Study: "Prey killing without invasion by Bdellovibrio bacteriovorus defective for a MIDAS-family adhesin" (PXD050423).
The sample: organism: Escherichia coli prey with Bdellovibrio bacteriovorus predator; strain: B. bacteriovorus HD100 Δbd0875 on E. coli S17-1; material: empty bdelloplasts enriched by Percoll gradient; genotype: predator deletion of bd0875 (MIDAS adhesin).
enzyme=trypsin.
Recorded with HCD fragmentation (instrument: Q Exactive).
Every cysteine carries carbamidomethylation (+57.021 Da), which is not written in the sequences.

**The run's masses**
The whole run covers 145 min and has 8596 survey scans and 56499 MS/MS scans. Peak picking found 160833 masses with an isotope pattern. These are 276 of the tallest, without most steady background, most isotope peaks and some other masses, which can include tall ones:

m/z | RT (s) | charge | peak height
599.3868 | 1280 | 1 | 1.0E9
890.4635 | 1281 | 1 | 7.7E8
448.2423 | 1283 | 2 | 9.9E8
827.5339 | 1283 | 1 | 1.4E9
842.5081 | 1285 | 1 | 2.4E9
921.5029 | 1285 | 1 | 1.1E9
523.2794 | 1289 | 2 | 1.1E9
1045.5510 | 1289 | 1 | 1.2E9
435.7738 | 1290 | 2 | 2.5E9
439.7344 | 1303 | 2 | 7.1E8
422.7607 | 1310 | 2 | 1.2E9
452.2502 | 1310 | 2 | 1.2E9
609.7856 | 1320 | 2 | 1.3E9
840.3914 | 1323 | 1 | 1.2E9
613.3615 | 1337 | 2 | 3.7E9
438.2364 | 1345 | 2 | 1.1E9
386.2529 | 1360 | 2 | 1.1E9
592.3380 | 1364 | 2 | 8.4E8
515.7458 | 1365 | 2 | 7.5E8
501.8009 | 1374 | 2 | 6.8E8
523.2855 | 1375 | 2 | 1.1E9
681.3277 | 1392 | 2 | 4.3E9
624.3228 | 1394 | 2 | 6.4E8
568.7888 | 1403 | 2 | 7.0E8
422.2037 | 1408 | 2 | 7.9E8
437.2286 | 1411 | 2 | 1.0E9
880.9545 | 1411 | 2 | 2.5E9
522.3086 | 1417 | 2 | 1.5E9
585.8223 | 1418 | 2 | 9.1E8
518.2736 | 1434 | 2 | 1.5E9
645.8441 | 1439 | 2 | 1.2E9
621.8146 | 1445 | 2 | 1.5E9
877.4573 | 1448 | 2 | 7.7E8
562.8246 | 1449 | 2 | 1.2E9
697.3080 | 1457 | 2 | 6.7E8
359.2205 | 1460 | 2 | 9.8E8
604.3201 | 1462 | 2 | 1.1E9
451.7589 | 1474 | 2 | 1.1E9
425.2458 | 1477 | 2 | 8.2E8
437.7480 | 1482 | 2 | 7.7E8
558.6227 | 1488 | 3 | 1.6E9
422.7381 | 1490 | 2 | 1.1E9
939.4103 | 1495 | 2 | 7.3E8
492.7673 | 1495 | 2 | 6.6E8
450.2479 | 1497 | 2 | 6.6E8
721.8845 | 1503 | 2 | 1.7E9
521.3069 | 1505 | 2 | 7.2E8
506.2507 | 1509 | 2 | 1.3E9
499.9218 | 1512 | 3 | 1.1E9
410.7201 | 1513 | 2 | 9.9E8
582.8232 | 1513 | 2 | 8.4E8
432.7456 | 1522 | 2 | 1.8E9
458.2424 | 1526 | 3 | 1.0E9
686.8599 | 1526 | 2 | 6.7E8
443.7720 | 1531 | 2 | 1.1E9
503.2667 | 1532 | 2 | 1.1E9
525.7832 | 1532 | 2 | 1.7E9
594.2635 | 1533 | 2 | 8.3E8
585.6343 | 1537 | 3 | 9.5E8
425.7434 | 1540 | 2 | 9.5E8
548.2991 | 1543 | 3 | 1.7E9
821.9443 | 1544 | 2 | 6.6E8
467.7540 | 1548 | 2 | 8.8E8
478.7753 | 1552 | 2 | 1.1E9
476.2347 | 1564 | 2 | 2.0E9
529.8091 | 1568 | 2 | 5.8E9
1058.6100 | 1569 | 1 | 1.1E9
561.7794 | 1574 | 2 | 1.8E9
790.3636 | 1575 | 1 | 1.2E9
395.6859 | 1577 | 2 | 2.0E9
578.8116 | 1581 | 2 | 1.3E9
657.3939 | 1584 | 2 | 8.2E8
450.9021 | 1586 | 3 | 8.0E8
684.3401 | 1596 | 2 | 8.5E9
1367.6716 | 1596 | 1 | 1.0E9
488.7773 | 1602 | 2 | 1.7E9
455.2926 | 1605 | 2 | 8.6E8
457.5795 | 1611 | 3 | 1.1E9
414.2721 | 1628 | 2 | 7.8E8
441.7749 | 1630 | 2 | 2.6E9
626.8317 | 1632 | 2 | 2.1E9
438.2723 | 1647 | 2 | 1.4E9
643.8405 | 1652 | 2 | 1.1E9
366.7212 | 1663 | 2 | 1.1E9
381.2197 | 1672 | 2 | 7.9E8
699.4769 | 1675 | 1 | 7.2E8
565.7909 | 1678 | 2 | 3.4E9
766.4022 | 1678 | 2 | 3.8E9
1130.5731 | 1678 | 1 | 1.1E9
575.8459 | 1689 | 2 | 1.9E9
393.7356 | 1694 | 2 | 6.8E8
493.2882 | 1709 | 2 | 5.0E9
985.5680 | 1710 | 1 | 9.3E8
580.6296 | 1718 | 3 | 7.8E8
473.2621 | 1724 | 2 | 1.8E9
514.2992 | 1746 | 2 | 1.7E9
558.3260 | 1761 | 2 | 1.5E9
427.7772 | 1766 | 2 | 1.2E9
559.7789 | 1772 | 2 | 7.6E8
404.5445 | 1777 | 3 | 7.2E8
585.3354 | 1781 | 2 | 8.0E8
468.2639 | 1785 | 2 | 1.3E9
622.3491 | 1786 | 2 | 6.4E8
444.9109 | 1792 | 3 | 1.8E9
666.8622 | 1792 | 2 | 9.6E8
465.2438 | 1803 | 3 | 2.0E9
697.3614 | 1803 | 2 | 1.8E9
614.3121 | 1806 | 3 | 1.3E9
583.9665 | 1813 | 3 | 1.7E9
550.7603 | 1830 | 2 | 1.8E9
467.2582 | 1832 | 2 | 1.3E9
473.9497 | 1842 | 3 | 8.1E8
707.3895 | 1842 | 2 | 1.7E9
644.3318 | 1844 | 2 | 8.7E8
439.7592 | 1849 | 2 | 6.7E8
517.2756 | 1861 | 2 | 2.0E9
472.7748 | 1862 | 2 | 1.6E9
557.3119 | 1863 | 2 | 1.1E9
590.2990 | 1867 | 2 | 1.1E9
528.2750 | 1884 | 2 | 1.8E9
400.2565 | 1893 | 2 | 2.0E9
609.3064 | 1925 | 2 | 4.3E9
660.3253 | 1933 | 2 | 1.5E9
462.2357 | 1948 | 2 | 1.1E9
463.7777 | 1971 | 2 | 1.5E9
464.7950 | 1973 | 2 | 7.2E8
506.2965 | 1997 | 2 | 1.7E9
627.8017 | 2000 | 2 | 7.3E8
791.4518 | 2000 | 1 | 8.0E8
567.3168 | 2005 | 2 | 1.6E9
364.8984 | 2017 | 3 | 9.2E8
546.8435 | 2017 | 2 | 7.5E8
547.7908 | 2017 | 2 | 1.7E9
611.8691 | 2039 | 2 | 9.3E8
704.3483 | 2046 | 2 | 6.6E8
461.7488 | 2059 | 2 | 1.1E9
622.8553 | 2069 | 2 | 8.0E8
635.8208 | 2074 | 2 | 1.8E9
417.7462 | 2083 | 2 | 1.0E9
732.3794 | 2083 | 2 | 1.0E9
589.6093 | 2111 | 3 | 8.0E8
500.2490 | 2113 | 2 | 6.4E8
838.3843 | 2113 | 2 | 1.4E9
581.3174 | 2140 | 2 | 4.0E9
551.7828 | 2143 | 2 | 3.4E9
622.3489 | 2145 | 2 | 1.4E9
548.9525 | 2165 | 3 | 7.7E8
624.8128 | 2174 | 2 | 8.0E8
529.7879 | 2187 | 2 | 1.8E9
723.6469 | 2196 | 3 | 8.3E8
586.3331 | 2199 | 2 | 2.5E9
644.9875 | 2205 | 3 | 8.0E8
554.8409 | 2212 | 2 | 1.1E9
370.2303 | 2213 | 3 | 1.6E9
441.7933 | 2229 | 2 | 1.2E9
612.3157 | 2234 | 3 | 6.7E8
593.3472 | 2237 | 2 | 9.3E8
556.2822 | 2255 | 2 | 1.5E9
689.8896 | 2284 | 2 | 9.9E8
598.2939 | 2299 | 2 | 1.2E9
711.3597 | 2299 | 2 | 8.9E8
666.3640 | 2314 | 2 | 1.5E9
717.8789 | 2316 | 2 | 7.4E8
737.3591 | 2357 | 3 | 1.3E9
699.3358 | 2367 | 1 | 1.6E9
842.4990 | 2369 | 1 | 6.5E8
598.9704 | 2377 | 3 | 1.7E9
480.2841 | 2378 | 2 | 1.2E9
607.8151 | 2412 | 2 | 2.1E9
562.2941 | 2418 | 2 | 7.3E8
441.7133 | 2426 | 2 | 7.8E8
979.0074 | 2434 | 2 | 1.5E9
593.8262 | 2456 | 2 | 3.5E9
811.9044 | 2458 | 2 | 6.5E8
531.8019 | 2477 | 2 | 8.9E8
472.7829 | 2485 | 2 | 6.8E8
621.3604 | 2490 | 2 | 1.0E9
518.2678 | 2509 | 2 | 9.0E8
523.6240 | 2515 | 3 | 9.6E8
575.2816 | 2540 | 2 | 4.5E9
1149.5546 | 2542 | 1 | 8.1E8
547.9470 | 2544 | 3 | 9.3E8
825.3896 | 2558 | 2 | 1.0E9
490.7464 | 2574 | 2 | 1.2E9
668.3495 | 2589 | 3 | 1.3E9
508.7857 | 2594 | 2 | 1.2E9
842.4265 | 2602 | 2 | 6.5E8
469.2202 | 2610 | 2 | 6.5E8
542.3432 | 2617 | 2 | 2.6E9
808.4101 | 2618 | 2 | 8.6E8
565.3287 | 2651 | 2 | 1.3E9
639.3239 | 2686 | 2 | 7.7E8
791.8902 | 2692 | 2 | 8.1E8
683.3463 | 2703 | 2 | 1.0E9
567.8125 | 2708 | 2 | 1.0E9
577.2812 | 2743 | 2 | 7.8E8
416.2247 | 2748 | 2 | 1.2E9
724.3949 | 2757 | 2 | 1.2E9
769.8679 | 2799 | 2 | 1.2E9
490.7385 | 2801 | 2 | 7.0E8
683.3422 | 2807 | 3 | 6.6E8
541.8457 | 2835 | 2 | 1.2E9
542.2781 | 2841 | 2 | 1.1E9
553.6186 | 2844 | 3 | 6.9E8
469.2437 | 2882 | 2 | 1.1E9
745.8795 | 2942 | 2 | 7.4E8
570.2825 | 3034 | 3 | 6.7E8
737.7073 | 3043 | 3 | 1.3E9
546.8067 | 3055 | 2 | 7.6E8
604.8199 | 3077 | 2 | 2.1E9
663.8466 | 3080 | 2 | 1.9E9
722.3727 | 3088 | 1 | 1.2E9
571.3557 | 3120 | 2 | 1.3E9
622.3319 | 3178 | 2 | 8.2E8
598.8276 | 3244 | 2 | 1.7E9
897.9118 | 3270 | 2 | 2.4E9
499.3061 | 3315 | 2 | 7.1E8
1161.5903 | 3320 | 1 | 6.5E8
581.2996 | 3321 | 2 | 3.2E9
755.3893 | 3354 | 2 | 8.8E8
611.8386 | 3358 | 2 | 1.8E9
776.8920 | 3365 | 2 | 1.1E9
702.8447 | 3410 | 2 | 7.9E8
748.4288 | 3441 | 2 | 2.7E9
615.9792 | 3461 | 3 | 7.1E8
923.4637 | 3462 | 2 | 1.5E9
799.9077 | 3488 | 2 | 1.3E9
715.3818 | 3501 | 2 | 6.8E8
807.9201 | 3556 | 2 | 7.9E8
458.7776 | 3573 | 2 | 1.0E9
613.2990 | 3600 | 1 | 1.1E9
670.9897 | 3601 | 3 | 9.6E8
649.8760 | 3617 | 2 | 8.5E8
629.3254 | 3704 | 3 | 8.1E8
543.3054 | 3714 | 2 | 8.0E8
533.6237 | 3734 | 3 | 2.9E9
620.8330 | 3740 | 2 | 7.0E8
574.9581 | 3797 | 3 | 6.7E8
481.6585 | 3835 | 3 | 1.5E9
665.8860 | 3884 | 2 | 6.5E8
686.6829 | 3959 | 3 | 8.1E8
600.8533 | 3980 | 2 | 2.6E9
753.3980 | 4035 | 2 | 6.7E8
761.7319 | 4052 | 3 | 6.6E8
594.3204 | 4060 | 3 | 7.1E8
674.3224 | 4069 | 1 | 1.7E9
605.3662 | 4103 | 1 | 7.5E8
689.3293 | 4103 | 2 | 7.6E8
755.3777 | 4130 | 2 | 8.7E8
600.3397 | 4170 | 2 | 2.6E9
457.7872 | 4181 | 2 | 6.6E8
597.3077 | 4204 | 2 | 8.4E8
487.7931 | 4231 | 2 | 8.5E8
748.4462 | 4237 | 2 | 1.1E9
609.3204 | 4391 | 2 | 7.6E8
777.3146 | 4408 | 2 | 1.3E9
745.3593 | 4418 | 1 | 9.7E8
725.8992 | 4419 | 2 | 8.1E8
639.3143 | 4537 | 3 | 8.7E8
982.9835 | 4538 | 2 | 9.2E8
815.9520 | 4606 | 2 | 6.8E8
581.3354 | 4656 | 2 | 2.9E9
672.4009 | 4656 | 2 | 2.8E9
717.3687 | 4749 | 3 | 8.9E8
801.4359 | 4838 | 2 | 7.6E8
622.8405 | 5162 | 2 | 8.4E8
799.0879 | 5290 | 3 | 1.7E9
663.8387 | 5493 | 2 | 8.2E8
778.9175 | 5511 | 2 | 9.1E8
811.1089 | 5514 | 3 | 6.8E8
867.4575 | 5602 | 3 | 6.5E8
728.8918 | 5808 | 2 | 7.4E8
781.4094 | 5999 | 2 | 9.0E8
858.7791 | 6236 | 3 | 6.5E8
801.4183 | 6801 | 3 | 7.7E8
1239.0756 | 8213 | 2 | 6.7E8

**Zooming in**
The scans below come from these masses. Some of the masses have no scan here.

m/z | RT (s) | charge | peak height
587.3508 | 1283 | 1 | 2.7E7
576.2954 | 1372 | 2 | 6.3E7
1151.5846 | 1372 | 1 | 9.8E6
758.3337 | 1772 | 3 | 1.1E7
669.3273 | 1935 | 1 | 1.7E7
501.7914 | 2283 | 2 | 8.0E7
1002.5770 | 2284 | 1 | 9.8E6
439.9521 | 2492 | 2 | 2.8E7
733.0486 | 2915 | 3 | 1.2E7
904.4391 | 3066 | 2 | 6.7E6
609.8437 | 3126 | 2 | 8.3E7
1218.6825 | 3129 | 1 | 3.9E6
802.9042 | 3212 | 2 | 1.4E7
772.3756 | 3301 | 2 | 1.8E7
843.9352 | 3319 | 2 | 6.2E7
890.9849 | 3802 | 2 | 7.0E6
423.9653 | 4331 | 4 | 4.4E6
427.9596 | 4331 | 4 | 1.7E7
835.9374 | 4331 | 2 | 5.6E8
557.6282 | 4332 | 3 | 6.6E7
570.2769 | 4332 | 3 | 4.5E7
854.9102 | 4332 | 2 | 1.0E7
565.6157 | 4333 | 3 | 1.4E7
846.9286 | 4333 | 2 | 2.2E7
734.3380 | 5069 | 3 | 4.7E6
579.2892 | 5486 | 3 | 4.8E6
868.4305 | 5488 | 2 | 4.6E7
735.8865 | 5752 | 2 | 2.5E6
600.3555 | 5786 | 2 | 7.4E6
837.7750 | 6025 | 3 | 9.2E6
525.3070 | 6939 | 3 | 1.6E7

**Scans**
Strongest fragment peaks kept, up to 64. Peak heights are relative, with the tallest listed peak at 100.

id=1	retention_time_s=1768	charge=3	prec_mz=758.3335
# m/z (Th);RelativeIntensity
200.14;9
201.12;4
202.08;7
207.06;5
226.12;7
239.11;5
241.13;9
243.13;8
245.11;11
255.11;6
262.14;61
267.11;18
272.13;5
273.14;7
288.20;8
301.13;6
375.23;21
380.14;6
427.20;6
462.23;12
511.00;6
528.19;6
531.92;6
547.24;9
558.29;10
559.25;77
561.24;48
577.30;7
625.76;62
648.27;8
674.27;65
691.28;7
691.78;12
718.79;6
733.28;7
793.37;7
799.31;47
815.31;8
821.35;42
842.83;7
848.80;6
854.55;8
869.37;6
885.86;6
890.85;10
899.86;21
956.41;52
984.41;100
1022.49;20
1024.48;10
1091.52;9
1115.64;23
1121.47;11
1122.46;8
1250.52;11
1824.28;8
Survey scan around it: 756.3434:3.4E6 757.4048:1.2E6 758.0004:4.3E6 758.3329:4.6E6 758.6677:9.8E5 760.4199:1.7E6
Peptide: no confident match

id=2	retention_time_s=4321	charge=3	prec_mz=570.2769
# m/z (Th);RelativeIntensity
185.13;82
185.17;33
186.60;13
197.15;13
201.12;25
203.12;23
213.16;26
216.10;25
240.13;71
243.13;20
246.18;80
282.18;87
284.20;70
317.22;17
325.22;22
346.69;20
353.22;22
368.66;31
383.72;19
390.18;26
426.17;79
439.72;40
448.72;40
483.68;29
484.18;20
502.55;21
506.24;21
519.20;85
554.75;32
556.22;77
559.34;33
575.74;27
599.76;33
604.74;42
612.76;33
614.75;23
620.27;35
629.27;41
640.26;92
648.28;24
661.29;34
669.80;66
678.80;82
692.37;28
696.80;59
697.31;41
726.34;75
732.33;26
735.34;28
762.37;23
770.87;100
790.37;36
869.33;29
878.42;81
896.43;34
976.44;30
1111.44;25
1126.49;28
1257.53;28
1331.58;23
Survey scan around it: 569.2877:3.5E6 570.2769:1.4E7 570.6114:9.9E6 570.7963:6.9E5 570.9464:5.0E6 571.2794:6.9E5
Peptide: APAIVMDDADLELAVK plus a calcium ion in place of two protons (+37.947 Da), site not determined
Estimated confidence: 90%
Runners-up: none
Assignments: [(240.13, "b3"), (246.18, "y2"), (282.18, "internal PAI"), (284.20, "internal AIV"), (317.22, "y3"), (325.22, "a4"), (353.22, "b4"), (439.72, "y8-18^2+"), (448.72, "y8^2+"), (506.24, "y9^2+"), (554.75, "y10-18^2+"), (559.34, "y5"), (620.27, "y11-18^2+"), (629.27, "y11^2+"), (669.80, "y12-18^2+"), (678.80, "y12^2+"), (726.34, "y13-18^2+"), (735.34, "y13^2+"), (770.87, "y14^2+"), (878.42, "y8-18"), (896.43, "y8"), (1126.49, "y10"), (1257.53, "y11")]

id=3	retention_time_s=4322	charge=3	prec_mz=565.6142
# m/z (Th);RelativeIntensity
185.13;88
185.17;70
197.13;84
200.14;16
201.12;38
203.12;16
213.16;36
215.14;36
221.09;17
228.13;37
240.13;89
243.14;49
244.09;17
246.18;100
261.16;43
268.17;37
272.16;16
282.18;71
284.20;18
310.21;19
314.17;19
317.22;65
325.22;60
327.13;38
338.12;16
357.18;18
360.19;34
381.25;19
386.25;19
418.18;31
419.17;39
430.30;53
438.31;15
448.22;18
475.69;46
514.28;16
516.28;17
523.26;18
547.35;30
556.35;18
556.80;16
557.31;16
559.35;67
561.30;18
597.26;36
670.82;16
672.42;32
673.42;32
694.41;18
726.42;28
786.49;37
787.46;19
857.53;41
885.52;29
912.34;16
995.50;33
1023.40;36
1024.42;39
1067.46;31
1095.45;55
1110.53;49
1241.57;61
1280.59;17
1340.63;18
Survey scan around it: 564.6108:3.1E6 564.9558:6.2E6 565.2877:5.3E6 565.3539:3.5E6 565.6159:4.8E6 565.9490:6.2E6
Peptide: APAIVMDDADLELAVK plus an aluminium ion in place of three protons (+23.958 Da), site not determined
Estimated confidence: 40%
Runners-up: none of these [60%]
Assignments: [(240.13, "b3"), (246.18, "y2"), (282.18, "internal PAI"), (284.20, "internal AIV"), (314.17, "internal ELA"), (317.22, "y3"), (430.30, "y4"), (559.35, "y5"), (787.46, "y7"), (1023.40, "b10")]

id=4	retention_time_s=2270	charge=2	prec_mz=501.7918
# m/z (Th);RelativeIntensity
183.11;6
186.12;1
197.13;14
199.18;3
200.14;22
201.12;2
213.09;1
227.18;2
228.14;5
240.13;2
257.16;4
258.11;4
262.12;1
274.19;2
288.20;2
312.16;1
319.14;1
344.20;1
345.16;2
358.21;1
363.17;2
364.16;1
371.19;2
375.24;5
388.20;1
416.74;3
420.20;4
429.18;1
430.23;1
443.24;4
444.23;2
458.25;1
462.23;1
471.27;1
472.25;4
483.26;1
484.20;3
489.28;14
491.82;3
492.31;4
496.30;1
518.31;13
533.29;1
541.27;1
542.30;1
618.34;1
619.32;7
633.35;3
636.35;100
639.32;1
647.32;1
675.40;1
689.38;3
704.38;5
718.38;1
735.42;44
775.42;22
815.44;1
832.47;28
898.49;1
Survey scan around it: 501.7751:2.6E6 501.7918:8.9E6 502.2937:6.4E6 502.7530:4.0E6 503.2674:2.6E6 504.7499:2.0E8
Peptide: GLPVFNTVR
Estimated confidence: 99%
Runners-up: none
Assignments: [(183.11, "internal TV-18"), (197.13, "internal PV"), (201.12, "internal TV"), (257.16, "y2-17"), (262.12, "internal FN"), (274.19, "y2"), (344.20, "internal PVF"), (345.16, "internal FNT-18"), (358.21, "y3-17"), (363.17, "internal FNT"), (375.24, "y3"), (416.74, "y7^2+"), (462.23, "internal VFNT"), (471.27, "y4-18"), (472.25, "y4-17"), (489.28, "y4"), (496.30, "b5-18"), (618.34, "y5-18"), (619.32, "y5-17"), (636.35, "y5"), (735.42, "y6"), (815.44, "y7-17"), (832.47, "y7")]

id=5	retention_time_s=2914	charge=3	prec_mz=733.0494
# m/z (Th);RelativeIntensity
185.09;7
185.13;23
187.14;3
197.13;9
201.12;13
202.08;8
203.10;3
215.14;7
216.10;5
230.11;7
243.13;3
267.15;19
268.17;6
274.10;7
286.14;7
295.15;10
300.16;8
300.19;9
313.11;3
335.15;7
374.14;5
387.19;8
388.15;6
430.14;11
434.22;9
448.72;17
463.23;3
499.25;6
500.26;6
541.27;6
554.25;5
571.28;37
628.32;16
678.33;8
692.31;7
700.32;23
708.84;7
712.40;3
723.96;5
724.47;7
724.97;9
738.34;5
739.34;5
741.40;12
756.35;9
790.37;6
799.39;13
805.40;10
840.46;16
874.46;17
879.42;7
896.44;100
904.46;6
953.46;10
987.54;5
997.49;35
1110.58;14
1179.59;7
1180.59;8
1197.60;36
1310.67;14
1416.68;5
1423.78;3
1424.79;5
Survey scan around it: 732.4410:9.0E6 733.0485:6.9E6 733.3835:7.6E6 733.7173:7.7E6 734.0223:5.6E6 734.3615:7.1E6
Peptide: IATTNSGELLSLTPVEHVCR
Estimated confidence: 99%
Runners-up: none
Assignments: [(185.09, "internal TT-18"), (185.13, "b2"), (187.14, "internal LT-28"), (197.13, "internal PV"), (201.12, "internal LS"), (202.08, "internal NS"), (203.10, "internal TT"), (215.14, "internal LT"), (216.10, "internal TN"), (243.13, "internal EL"), (268.17, "b3-18"), (274.10, "internal SGE"), (286.14, "y4^2+"), (300.16, "internal GEL"), (335.15, "y2"), (387.19, "internal SGEL"), (388.15, "internal NSGE"), (434.22, "y3"), (448.72, "y7^2+"), (463.23, "internal PVEH"), (499.25, "y8^2+"), (554.25, "y4-17"), (571.28, "y4"), (700.32, "y5"), (712.40, "y12^2+"), (756.35, "b8-18"), (799.39, "y6"), (879.42, "y7-17"), (896.44, "y7"), (997.49, "y8"), (1110.58, "y9"), (1179.59, "y10-18"), (1180.59, "y10-17"), (1197.60, "y10"), (1423.78, "y12"), (1424.79, "y12 iso1")]

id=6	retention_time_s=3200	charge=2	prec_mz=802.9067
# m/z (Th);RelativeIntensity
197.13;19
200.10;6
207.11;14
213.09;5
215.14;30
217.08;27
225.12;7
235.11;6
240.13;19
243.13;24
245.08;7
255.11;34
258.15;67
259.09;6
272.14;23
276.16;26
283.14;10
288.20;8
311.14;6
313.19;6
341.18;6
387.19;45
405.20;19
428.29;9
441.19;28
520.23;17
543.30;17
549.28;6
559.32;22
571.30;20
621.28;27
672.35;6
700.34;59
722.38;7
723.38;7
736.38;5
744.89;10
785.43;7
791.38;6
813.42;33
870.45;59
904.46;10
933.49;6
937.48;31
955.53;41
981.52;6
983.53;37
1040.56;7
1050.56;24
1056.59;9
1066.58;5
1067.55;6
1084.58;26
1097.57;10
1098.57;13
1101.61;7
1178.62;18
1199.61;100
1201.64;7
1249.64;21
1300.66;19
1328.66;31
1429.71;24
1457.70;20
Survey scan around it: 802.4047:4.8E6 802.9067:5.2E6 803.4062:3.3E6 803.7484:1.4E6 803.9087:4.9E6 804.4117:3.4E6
Peptide: DRWLELGLTDEEK via the M+1 peak
Estimated confidence: 99%
Runners-up: none
Assignments: [(197.13, "internal LT-18"), (215.14, "internal LT"), (217.08, "internal TD"), (225.12, "internal LE-18"), (243.13, "internal LE"), (245.08, "internal DE"), (255.11, "b2-17"), (258.15, "y2-18"), (259.09, "internal EE"), (272.14, "b2"), (276.16, "y2"), (387.19, "y3-18"), (405.20, "y3"), (441.19, "b3-17"), (520.23, "y4"), (543.30, "a4"), (571.30, "b4"), (621.28, "y5"), (672.35, "a5"), (700.34, "b5"), (736.38, "y12-17^2+"), (744.89, "y12^2+"), (785.43, "a6"), (791.38, "y7"), (813.42, "b6"), (870.45, "b7"), (904.46, "y8"), (955.53, "a8"), (983.53, "b8"), (1056.59, "a9"), (1066.58, "b9-18"), (1067.55, "b9-17"), (1084.58, "b9"), (1199.61, "b10"), (1300.66, "a11"), (1328.66, "b11"), (1429.71, "a12"), (1457.70, "b12")]

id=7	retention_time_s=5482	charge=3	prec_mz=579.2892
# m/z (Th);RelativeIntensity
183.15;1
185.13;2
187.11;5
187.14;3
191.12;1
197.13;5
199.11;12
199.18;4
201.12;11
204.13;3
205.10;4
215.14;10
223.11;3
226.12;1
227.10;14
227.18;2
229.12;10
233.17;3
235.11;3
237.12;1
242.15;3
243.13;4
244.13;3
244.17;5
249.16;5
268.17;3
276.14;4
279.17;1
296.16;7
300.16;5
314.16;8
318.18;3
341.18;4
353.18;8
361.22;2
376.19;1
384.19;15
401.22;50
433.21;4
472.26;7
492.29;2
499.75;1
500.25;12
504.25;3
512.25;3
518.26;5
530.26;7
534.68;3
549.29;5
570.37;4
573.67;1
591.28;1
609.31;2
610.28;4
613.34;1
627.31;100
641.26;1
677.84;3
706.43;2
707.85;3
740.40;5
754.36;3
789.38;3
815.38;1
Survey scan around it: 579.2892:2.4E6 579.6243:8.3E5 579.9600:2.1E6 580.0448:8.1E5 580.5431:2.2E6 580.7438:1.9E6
Peptide: ELAGFLDSYIPEPER
Estimated confidence: 90%
Runners-up: none
Assignments: [(185.13, "internal LA"), (199.11, "internal PE-28"), (201.12, "internal LD-28"), (205.10, "internal GF"), (215.14, "a2"), (227.10, "internal PE"), (229.12, "internal LD"), (242.15, "internal LAG"), (243.13, "b2"), (276.14, "internal AGF"), (296.16, "b3-18"), (314.16, "y5^2+"), (318.18, "internal GFL"), (353.18, "b4-18"), (376.19, "internal FLD"), (384.19, "y3-17"), (401.22, "y3"), (433.21, "internal GFLD"), (500.25, "b5-18"), (512.25, "y4-18"), (518.26, "b5"), (530.26, "y4"), (609.31, "y5-18"), (610.28, "y5-17"), (613.34, "b6-18"), (627.31, "y5"), (740.40, "y6")]

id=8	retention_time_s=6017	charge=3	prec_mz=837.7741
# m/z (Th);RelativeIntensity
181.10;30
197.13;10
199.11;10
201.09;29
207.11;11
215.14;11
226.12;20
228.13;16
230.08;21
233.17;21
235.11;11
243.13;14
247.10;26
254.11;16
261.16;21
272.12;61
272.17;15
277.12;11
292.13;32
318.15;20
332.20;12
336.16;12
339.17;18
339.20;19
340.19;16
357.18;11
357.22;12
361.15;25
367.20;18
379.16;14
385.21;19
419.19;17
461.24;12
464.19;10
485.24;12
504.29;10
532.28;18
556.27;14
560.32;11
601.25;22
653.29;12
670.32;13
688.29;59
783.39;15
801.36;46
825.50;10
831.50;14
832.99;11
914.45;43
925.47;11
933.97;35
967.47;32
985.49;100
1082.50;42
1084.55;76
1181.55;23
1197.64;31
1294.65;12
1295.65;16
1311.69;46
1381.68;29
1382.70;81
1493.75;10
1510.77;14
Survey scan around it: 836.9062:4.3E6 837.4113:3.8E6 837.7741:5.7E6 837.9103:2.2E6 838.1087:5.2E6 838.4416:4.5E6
Peptide: EAAIFLPTGTQANLVALLSHCER
Estimated confidence: 95%
Runners-up: none
Assignments: [(181.10, "internal PT-18"), (199.11, "internal PT"), (201.09, "b2"), (228.13, "internal NL"), (233.17, "internal IF-28"), (254.11, "b3-18"), (261.16, "internal IF"), (272.12, "b3"), (332.20, "internal AIF"), (357.18, "internal PTGT"), (357.22, "a4"), (367.20, "b4-18"), (385.21, "b4"), (464.19, "y3"), (485.24, "internal PTGTQ"), (504.29, "a5"), (532.28, "b5"), (556.27, "internal PTGTQA"), (601.25, "y4"), (688.29, "y5"), (801.36, "y6"), (914.45, "y7"), (925.47, "y17-17^2+"), (933.97, "y17^2+"), (967.47, "y8-18"), (985.49, "y8"), (1084.55, "y9"), (1197.64, "y10"), (1294.65, "y11-17"), (1295.65, "y11-17 iso1"), (1311.69, "y11"), (1382.70, "y12"), (1493.75, "y13-17"), (1510.77, "y13")]

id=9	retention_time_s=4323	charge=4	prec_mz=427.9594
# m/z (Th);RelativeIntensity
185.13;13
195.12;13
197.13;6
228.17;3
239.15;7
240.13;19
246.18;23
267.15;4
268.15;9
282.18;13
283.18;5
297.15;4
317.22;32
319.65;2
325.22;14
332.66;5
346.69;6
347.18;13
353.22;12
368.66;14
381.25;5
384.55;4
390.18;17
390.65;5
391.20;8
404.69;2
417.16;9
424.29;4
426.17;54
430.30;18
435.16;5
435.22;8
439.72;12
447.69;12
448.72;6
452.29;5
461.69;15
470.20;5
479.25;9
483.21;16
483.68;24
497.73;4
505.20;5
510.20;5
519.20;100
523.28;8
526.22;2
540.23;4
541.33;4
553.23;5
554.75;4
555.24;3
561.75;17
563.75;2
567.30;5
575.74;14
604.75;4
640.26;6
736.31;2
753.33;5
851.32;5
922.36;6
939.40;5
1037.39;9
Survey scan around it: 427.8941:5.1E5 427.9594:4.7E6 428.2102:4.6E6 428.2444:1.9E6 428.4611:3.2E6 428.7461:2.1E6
The same neutral mass as scan 2, at another charge and at about the same time. A modification may sit on another residue here, which would move the fragments between the two sites. Recurring here: scan 2's b3, b4, y2 and y3.
Peptide: APAIVMDDADLELAVK, carrying a calcium ion in place of two protons (+37.947 Da) at an undetermined site
Estimated confidence: 85%
Runners-up: none of these [15%]
Assignments: [(228.17, "y2-18"), (240.13, "b3"), (246.18, "y2"), (282.18, "internal PAI"), (317.22, "y3"), (325.22, "a4"), (353.22, "b4"), (381.25, "internal PAIV"), (424.29, "a5"), (430.30, "y4"), (452.29, "b5"), (541.33, "y5-18"), (554.75, "y10-18^2+"), (555.24, "y10-17^2+"), (563.75, "y10^2+"), (851.32, "b8"), (922.36, "b9"), (1037.39, "b10")]

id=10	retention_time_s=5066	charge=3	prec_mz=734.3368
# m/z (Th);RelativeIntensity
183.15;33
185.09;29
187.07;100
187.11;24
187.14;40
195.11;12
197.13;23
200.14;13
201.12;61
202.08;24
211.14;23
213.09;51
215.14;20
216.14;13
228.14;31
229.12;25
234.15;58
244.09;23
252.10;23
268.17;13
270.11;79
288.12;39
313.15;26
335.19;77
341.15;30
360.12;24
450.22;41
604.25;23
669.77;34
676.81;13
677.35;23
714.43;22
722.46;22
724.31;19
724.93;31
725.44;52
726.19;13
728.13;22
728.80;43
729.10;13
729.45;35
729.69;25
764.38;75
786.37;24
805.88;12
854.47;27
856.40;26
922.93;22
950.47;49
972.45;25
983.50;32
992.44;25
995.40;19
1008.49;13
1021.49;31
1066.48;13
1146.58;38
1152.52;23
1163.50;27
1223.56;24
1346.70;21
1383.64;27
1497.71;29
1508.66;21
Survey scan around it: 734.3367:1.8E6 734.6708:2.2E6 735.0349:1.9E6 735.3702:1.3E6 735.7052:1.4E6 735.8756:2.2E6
Peptide: unassigned

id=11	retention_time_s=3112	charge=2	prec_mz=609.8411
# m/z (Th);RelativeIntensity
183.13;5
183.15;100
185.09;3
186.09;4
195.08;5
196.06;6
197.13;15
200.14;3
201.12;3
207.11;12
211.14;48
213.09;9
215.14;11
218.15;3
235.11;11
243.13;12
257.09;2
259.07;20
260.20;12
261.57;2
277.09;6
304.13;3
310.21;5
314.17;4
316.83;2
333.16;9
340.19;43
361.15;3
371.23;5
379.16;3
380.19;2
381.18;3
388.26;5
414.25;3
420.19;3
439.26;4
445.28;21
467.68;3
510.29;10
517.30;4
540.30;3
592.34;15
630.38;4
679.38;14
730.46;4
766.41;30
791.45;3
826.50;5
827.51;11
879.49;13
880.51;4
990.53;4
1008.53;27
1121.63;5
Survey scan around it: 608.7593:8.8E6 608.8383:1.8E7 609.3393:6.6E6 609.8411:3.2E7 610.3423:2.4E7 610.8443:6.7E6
Peptide: PLEISSFGQLK
Estimated confidence: 98%
Runners-up: none
Assignments: [(183.15, "a2"), (186.09, "internal GQ"), (201.12, "internal IS"), (207.11, "internal SF-28"), (211.14, "b2"), (215.14, "internal LE-28"), (235.11, "internal SF"), (243.13, "internal LE"), (260.20, "y2"), (333.16, "internal FGQ"), (340.19, "b3"), (371.23, "y3-17"), (379.16, "internal SSFG"), (388.26, "y3"), (420.19, "internal SFGQ"), (445.28, "y4"), (540.30, "b5"), (592.34, "y5"), (679.38, "y6"), (766.41, "y7"), (879.49, "y8"), (990.53, "y9-18"), (1008.53, "y9"), (1121.63, "y10")]

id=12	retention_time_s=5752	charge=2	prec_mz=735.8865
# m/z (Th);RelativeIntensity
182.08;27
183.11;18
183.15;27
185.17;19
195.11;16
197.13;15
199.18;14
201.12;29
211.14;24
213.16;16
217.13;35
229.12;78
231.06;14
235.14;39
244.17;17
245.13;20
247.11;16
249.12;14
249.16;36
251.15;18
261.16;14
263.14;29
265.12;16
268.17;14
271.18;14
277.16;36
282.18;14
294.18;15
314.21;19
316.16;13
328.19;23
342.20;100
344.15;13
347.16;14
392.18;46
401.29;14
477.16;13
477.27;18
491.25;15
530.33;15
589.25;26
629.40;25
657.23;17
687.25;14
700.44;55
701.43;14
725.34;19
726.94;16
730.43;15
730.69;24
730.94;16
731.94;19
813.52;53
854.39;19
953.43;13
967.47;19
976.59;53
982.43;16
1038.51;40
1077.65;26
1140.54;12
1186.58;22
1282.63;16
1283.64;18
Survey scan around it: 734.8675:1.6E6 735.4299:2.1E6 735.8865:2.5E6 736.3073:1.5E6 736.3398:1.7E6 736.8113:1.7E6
Peptide: DDYTYLAVEIIR
Estimated confidence: 90%
Runners-up: none
Assignments: [(231.06, "b2"), (271.18, "y2-17"), (342.20, "y6-17^2+"), (401.29, "y3"), (477.16, "b4-18"), (530.33, "y4"), (629.40, "y5"), (700.44, "y6"), (813.52, "y7"), (976.59, "y8"), (1077.65, "y9")]

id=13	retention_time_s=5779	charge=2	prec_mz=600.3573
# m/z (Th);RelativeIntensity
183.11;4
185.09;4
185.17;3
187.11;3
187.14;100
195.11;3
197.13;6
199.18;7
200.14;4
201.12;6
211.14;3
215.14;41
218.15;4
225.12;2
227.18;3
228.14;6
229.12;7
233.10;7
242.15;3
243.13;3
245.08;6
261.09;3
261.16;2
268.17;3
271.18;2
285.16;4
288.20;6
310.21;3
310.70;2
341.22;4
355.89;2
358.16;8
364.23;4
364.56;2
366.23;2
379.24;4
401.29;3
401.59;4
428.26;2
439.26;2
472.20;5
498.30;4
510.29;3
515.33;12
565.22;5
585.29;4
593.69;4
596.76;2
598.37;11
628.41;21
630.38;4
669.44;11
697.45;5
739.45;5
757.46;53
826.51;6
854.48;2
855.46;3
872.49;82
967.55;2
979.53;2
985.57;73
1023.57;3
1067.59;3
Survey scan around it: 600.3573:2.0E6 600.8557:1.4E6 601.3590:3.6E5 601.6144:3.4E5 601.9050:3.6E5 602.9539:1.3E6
Peptide: TLIDELNLLR
Estimated confidence: 99%
Runners-up: none
Assignments: [(187.14, "a2"), (197.13, "b2-18"), (199.18, "internal LI-28"), (200.14, "internal LN-28"), (201.12, "internal ID-28"), (215.14, "b2"), (225.12, "internal EL-18"), (227.18, "internal LI"), (228.14, "internal LN"), (229.12, "internal ID"), (243.13, "internal EL"), (245.08, "internal DE"), (271.18, "y2-17"), (288.20, "y2"), (310.21, "b3-18"), (341.22, "internal LNL"), (358.16, "internal IDE"), (379.24, "y6^2+"), (401.29, "y3"), (472.20, "internal DELN"), (498.30, "y4-17"), (515.33, "y4"), (628.41, "y5"), (739.45, "y6-18"), (757.46, "y6"), (854.48, "y7-18"), (855.46, "y7-17"), (872.49, "y7"), (967.55, "y8-18"), (985.57, "y8")]

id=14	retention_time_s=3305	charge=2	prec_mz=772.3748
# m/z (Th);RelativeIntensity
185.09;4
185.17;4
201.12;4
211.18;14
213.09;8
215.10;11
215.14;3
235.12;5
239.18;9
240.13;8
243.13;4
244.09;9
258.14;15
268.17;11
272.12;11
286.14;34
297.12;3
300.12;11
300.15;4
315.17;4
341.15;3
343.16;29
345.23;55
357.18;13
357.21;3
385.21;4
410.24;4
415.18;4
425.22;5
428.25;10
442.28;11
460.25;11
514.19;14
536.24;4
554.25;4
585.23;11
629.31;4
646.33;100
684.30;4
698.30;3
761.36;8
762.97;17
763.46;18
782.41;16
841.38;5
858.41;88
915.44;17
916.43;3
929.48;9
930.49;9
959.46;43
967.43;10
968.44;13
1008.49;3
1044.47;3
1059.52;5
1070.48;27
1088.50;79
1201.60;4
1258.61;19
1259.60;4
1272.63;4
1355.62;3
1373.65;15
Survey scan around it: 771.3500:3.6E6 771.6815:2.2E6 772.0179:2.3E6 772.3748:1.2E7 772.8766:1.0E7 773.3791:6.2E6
Peptide: AVDGIETPDWDAVR
Estimated confidence: 99%
Runners-up: none
Assignments: [(185.09, "internal PD-28"), (213.09, "internal PD"), (215.10, "internal VD"), (215.14, "internal IE-28"), (243.13, "internal IE"), (258.14, "a3"), (272.12, "internal VDG"), (286.14, "b3"), (300.15, "internal GIE"), (315.17, "a4"), (343.16, "b4"), (345.23, "y3"), (385.21, "internal VDGI"), (460.25, "y4"), (514.19, "internal PDWD"), (536.24, "y9-17^2+"), (585.23, "internal PDWDA"), (629.31, "y5-17"), (646.33, "y5"), (684.30, "internal PDWDAV"), (761.36, "y6"), (841.38, "y7-17"), (858.41, "y7"), (959.46, "y8"), (1070.48, "y9-18"), (1088.50, "y9"), (1258.61, "y11"), (1355.62, "y12-18")]

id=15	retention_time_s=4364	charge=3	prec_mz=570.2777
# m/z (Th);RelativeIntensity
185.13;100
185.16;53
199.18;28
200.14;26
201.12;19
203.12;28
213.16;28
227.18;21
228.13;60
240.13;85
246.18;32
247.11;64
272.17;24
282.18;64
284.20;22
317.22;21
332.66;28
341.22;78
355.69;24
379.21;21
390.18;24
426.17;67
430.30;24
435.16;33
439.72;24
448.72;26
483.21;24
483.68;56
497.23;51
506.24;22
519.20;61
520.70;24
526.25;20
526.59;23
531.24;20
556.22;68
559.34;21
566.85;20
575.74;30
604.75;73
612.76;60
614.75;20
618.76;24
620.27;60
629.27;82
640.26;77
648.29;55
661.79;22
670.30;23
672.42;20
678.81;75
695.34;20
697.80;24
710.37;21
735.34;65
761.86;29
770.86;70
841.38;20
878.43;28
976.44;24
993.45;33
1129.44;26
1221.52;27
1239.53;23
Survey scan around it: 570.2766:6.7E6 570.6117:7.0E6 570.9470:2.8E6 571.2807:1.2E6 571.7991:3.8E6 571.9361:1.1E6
The same precursor as scan 2. Shared peaks include that scan's y3, y5, y8^2+, y9^2+, y11^2+, y12^2+, y13^2+ and y14^2+.
Peptide: APAIVMDDADLELAVK and a calcium ion in place of two protons (+37.947 Da), position not fixed by the fragments
Estimated confidence: 90%
Runners-up: none
Assignments: [(240.13, "b3"), (246.18, "y2"), (282.18, "internal PAI"), (284.20, "internal AIV"), (317.22, "y3"), (430.30, "y4"), (439.72, "y8-18^2+"), (448.72, "y8^2+"), (497.23, "y9-18^2+"), (506.24, "y9^2+"), (559.34, "y5"), (620.27, "y11-18^2+"), (629.27, "y11^2+"), (670.30, "y12-17^2+"), (672.42, "y6"), (678.81, "y12^2+"), (735.34, "y13^2+"), (761.86, "y14-18^2+"), (770.86, "y14^2+"), (878.43, "y8-18"), (993.45, "y9-18"), (1239.53, "y11-18")]

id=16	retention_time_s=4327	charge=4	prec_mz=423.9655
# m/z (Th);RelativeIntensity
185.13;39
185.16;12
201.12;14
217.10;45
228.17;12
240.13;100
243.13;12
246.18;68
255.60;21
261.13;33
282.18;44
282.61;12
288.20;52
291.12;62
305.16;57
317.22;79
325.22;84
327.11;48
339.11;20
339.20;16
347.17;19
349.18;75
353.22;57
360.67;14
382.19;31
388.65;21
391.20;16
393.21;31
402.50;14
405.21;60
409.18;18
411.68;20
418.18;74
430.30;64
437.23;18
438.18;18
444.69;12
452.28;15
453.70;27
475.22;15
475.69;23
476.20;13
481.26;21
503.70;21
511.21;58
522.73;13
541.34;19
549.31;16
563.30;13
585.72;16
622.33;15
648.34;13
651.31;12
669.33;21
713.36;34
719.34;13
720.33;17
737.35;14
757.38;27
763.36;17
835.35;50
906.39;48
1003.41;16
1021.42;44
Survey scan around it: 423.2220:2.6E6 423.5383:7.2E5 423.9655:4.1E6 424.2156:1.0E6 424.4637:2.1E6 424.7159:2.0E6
Relative to scan 9, this peptide measures about 15.98 Da lighter. Recurring here: scan 9's b3, b4, b5, y2, y3 and y4. Shifted by that mass: that scan's b8 to 835.35, b9 to 906.39, b10 to 1021.42.
Peptide: APAIVMDDADLELAVK with a sodium ion in place of a proton (+21.982 Da) (unlocalised)
Estimated confidence: 90%
Runners-up: none
Assignments: [(228.17, "y2-18"), (240.13, "b3"), (246.18, "y2"), (282.18, "internal PAI"), (317.22, "y3"), (325.22, "a4"), (353.22, "b4"), (430.30, "y4"), (452.28, "b5"), (541.34, "y5-18"), (720.33, "b7"), (835.35, "b8"), (906.39, "b9"), (1003.41, "b10-18"), (1021.42, "b10")]

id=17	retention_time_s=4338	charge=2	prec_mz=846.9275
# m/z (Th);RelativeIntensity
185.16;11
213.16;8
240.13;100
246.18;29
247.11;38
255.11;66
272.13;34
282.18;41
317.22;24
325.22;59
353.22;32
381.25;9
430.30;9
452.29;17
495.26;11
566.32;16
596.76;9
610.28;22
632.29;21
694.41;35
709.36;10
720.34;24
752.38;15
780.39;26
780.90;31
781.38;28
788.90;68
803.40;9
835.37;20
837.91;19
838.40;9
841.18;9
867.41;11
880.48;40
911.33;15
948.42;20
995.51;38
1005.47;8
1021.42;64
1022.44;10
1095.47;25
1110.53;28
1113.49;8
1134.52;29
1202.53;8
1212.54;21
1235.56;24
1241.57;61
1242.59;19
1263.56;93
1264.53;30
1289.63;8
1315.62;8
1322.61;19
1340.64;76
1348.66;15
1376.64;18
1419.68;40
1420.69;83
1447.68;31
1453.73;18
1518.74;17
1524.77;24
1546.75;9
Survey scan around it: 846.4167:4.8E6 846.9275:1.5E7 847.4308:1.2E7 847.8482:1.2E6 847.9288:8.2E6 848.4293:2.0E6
Same neutral mass as scan 16, in a different charge state and at about the same time. The peaks in common include scan 16's b4, b5, b7, b8, b10, y2, y3 and y4.
Peptide: APAIVMDDADLELAVK with a sodium ion in place of a proton (+21.982 Da); the site is not settled
Estimated confidence: 55%
Runners-up: PAAIVMDDADLELAVK with a sodium ion in place of a proton (+21.982 Da) (unlocalised) [35%]
The order of two neighbouring residues is in doubt.
Assignments (best match): [(185.16, "internal IV-28"), (213.16, "internal IV"), (240.13, "b3"), (246.18, "y2"), (282.18, "internal PAI"), (317.22, "y3"), (325.22, "a4"), (353.22, "b4"), (381.25, "internal PAIV"), (430.30, "y4"), (452.29, "b5"), (720.34, "b7"), (835.37, "b8"), (1021.42, "b10"), (1110.53, "y10"), (1134.52, "b11"), (1235.56, "a12"), (1241.57, "y11"), (1263.56, "b12"), (1340.64, "y12"), (1376.64, "b13"), (1419.68, "a14"), (1447.68, "b14"), (1453.73, "y13"), (1518.74, "a15"), (1524.77, "y14"), (1546.75, "b15")]

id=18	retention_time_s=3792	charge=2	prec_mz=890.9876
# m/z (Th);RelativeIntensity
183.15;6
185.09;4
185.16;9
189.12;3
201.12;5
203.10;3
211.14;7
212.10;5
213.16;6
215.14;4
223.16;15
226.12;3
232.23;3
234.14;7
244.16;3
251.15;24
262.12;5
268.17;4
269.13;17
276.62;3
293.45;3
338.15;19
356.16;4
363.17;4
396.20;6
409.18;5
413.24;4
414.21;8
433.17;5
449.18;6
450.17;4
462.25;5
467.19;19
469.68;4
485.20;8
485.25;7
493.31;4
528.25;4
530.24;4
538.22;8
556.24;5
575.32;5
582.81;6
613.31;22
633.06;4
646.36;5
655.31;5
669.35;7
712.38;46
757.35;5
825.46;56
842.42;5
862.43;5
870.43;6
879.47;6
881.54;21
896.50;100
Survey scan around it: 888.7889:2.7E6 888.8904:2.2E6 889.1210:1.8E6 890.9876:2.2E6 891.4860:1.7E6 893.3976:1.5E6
Peptide: HIYAQVIAPNGSEVLVA
Estimated confidence: 99%
Runners-up: none
Assignments: [(185.16, "internal VI-28"), (189.12, "y2"), (212.10, "internal PN"), (213.16, "internal VI"), (223.16, "a2"), (251.15, "b2"), (269.13, "internal PNG"), (356.16, "internal PNGS"), (396.20, "b3-18"), (414.21, "b3"), (485.25, "b4"), (582.81, "b11^2+"), (613.31, "b5"), (712.38, "b6"), (825.46, "b7"), (879.47, "b8-17"), (896.50, "b8")]

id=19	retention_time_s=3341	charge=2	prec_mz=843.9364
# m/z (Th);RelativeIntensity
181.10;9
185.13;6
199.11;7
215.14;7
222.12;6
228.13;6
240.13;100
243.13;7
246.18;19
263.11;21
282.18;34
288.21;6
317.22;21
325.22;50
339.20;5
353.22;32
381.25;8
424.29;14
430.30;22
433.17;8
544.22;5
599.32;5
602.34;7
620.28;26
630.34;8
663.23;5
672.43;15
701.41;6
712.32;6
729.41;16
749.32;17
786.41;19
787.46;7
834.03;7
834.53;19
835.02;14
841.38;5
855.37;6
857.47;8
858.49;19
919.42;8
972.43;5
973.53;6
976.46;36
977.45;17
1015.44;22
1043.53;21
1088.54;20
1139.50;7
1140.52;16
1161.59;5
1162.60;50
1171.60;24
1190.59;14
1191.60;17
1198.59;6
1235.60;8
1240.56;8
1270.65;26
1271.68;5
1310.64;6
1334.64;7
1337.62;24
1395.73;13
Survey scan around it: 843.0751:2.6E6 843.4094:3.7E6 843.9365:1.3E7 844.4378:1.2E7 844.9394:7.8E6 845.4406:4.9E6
Compared with scan 16, the neutral mass is about 5.97 Da lighter. The peaks in common include scan 16's b3, b4, y2, y3 and y4. Moved by the same mass: scan 16's b10 to 1015.44.
Peptide: APAIVM[Oxidation]DDADLELAVK
Estimated confidence: 99%
Runners-up: none
Assignments: [(222.12, "b3-18"), (240.13, "b3"), (246.18, "y2"), (282.18, "internal PAI"), (317.22, "y3"), (325.22, "a4"), (353.22, "b4"), (381.25, "internal PAIV"), (430.30, "y4"), (599.32, "b6"), (672.43, "y6"), (787.46, "y7"), (858.49, "y8"), (973.53, "y9"), (1015.44, "b10"), (1088.54, "y10"), (1235.60, "y11"), (1270.65, "y12-64"), (1334.64, "y12")]

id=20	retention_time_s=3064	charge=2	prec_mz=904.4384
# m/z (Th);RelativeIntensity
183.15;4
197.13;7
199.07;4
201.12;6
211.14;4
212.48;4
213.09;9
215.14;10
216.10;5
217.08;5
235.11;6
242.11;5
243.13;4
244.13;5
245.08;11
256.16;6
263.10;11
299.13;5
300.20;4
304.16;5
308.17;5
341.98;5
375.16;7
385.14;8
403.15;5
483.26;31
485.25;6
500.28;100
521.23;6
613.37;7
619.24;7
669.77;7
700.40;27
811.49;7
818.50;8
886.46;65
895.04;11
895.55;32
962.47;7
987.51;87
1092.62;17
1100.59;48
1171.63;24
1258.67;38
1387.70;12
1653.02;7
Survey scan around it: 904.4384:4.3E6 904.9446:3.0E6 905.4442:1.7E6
Peptide: ASFDESALTGESIPVER
Estimated confidence: 99%
Runners-up: none
Assignments: [(183.15, "internal IP-28"), (197.13, "internal PV"), (199.07, "internal ES-18"), (201.12, "internal SI"), (211.14, "internal IP"), (215.14, "internal LT"), (217.08, "internal ES"), (235.11, "internal SF"), (245.08, "internal DE"), (263.10, "internal FD"), (304.16, "y2"), (403.15, "b4-18"), (483.26, "y4-17"), (485.25, "y9-18^2+"), (500.28, "y4"), (613.37, "y5"), (619.24, "b6-18"), (700.40, "y6"), (886.46, "y8"), (987.51, "y9"), (1100.59, "y10"), (1171.63, "y11"), (1258.67, "y12"), (1387.70, "y13")]

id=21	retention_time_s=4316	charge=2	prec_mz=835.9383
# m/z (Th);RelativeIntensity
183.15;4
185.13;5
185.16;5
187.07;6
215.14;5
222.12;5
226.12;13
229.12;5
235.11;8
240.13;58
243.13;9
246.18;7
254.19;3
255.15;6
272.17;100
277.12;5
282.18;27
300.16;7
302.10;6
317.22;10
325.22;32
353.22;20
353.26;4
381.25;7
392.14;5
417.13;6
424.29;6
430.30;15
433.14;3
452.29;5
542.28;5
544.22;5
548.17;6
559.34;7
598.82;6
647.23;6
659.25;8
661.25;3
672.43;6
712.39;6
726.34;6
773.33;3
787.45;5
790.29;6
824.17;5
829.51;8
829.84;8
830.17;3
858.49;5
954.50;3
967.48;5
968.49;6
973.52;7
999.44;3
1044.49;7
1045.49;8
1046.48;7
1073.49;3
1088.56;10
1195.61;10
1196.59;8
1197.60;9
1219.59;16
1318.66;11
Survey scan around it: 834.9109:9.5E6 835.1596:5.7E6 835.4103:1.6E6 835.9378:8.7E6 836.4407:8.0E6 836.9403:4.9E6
Against scan 19, this peptide measures about 16.00 Da lighter. Shared peaks include that scan's y2, y3, y4, y6, y7, y8, y9 and y10. Moved by the same mass: that scan's b10 to 999.44, y11 to 1219.59, y12 to 1318.66.
Peptide: APAIVMDDADLELAVK
Estimated confidence: 99%
Runners-up: none
Assignments: [(222.12, "b3-18"), (240.13, "b3"), (246.18, "y2"), (282.18, "internal PAI"), (300.16, "internal ADL"), (302.10, "internal DDA"), (317.22, "y3"), (325.22, "a4"), (353.22, "b4"), (381.25, "internal PAIV"), (417.13, "internal DDAD"), (424.29, "a5"), (430.30, "y4"), (433.14, "internal MDDA"), (452.29, "b5"), (559.34, "y5"), (672.43, "y6"), (787.45, "y7"), (858.49, "y8"), (973.52, "y9"), (999.44, "b10"), (1088.56, "y10"), (1219.59, "y11"), (1318.66, "y12")]

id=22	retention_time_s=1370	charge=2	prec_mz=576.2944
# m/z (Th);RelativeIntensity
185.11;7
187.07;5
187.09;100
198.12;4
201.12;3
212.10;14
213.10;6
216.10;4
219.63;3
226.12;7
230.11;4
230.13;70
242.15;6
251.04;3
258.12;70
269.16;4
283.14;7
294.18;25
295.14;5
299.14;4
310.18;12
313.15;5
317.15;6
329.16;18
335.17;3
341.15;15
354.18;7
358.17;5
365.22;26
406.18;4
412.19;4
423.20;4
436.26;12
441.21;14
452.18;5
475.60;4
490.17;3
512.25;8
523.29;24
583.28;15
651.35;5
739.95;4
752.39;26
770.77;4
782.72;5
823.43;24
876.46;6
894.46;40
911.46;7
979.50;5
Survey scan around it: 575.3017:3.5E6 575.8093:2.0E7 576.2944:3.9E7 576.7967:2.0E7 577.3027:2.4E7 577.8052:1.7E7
Peptide: AWAATQSAAFK
Estimated confidence: 99%
Runners-up: none
Assignments: [(216.10, "internal QS"), (230.13, "a2"), (258.12, "b2"), (294.18, "y2"), (299.14, "internal TQS-18"), (317.15, "internal TQS"), (329.16, "b3"), (358.17, "internal QSAA"), (365.22, "y3"), (436.26, "y4"), (523.29, "y5"), (651.35, "y6"), (752.39, "y7"), (823.43, "y8"), (876.46, "y9-18"), (894.46, "y9")]

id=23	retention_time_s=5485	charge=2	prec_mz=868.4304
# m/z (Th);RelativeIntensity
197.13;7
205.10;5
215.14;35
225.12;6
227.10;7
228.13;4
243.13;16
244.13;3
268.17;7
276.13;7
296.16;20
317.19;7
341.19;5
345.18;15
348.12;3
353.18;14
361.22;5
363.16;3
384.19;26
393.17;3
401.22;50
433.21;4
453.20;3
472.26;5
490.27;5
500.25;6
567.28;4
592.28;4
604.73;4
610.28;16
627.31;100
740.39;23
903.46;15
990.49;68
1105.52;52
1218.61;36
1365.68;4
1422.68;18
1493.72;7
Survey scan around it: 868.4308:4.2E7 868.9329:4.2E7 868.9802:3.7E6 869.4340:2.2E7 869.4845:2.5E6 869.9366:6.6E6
Same neutral mass as scan 7, in a different charge state and at about the same time. Recurring here: that scan's b2, y3, y5 and y6.
Peptide: ELAGFLDSYIPEPER
Estimated confidence: 99%
Runners-up: none
Assignments: [(205.10, "internal GF"), (215.14, "a2"), (225.12, "b2-18"), (227.10, "internal PE"), (243.13, "b2"), (276.13, "internal AGF"), (296.16, "b3-18"), (353.18, "b4-18"), (384.19, "y3-17"), (401.22, "y3"), (433.21, "internal GFLD"), (500.25, "b5-18"), (610.28, "y5-17"), (627.31, "y5"), (740.39, "y6"), (903.46, "y7"), (990.49, "y8"), (1105.52, "y9"), (1218.61, "y10"), (1365.68, "y11"), (1422.68, "y12"), (1493.72, "y13")]

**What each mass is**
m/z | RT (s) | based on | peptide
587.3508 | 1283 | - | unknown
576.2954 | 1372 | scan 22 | AWAATQSAAFK
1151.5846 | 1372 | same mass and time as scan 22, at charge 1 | AWAATQSAAFK
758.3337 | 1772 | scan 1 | unknown
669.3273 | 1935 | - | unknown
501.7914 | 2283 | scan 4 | GLPVFNTVR
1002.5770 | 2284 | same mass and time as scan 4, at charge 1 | GLPVFNTVR
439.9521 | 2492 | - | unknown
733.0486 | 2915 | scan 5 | IATTNSGELLSLTPVEHVCR
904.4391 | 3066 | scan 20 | ASFDESALTGESIPVER
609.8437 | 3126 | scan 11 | PLEISSFGQLK
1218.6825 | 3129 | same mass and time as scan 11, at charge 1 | PLEISSFGQLK
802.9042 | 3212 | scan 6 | DRWLELGLTDEEK via the M+1 peak
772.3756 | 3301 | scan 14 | AVDGIETPDWDAVR
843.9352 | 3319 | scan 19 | APAIVM[Oxidation]DDADLELAVK
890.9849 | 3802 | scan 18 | HIYAQVIAPNGSEVLVA
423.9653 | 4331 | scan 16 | APAIVMDDADLELAVK + a sodium ion in place of a proton (+21.982 Da) (site open)
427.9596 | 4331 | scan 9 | APAIVMDDADLELAVK + a calcium ion in place of two protons (+37.947 Da) (site open)
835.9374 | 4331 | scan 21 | APAIVMDDADLELAVK
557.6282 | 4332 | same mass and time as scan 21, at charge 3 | APAIVMDDADLELAVK
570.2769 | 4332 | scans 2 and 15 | APAIVMDDADLELAVK with a calcium ion in place of two protons (+37.947 Da) (unlocalised)
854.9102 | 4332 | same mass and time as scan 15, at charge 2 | APAIVMDDADLELAVK plus a calcium ion in place of two protons (+37.947 Da), site not determined
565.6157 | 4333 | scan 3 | APAIVMDDADLELAVK plus an aluminium ion in place of three protons (+23.958 Da), site not determined (only a guess)
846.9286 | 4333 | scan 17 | APAIVMDDADLELAVK and a sodium ion in place of a proton (+21.982 Da), position not fixed by the fragments (uncertain)
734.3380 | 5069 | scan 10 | unknown
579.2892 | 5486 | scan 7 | ELAGFLDSYIPEPER
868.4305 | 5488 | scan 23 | ELAGFLDSYIPEPER
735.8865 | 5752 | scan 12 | DDYTYLAVEIIR
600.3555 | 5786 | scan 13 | TLIDELNLLR
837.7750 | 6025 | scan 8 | EAAIFLPTGTQANLVALLSHCER
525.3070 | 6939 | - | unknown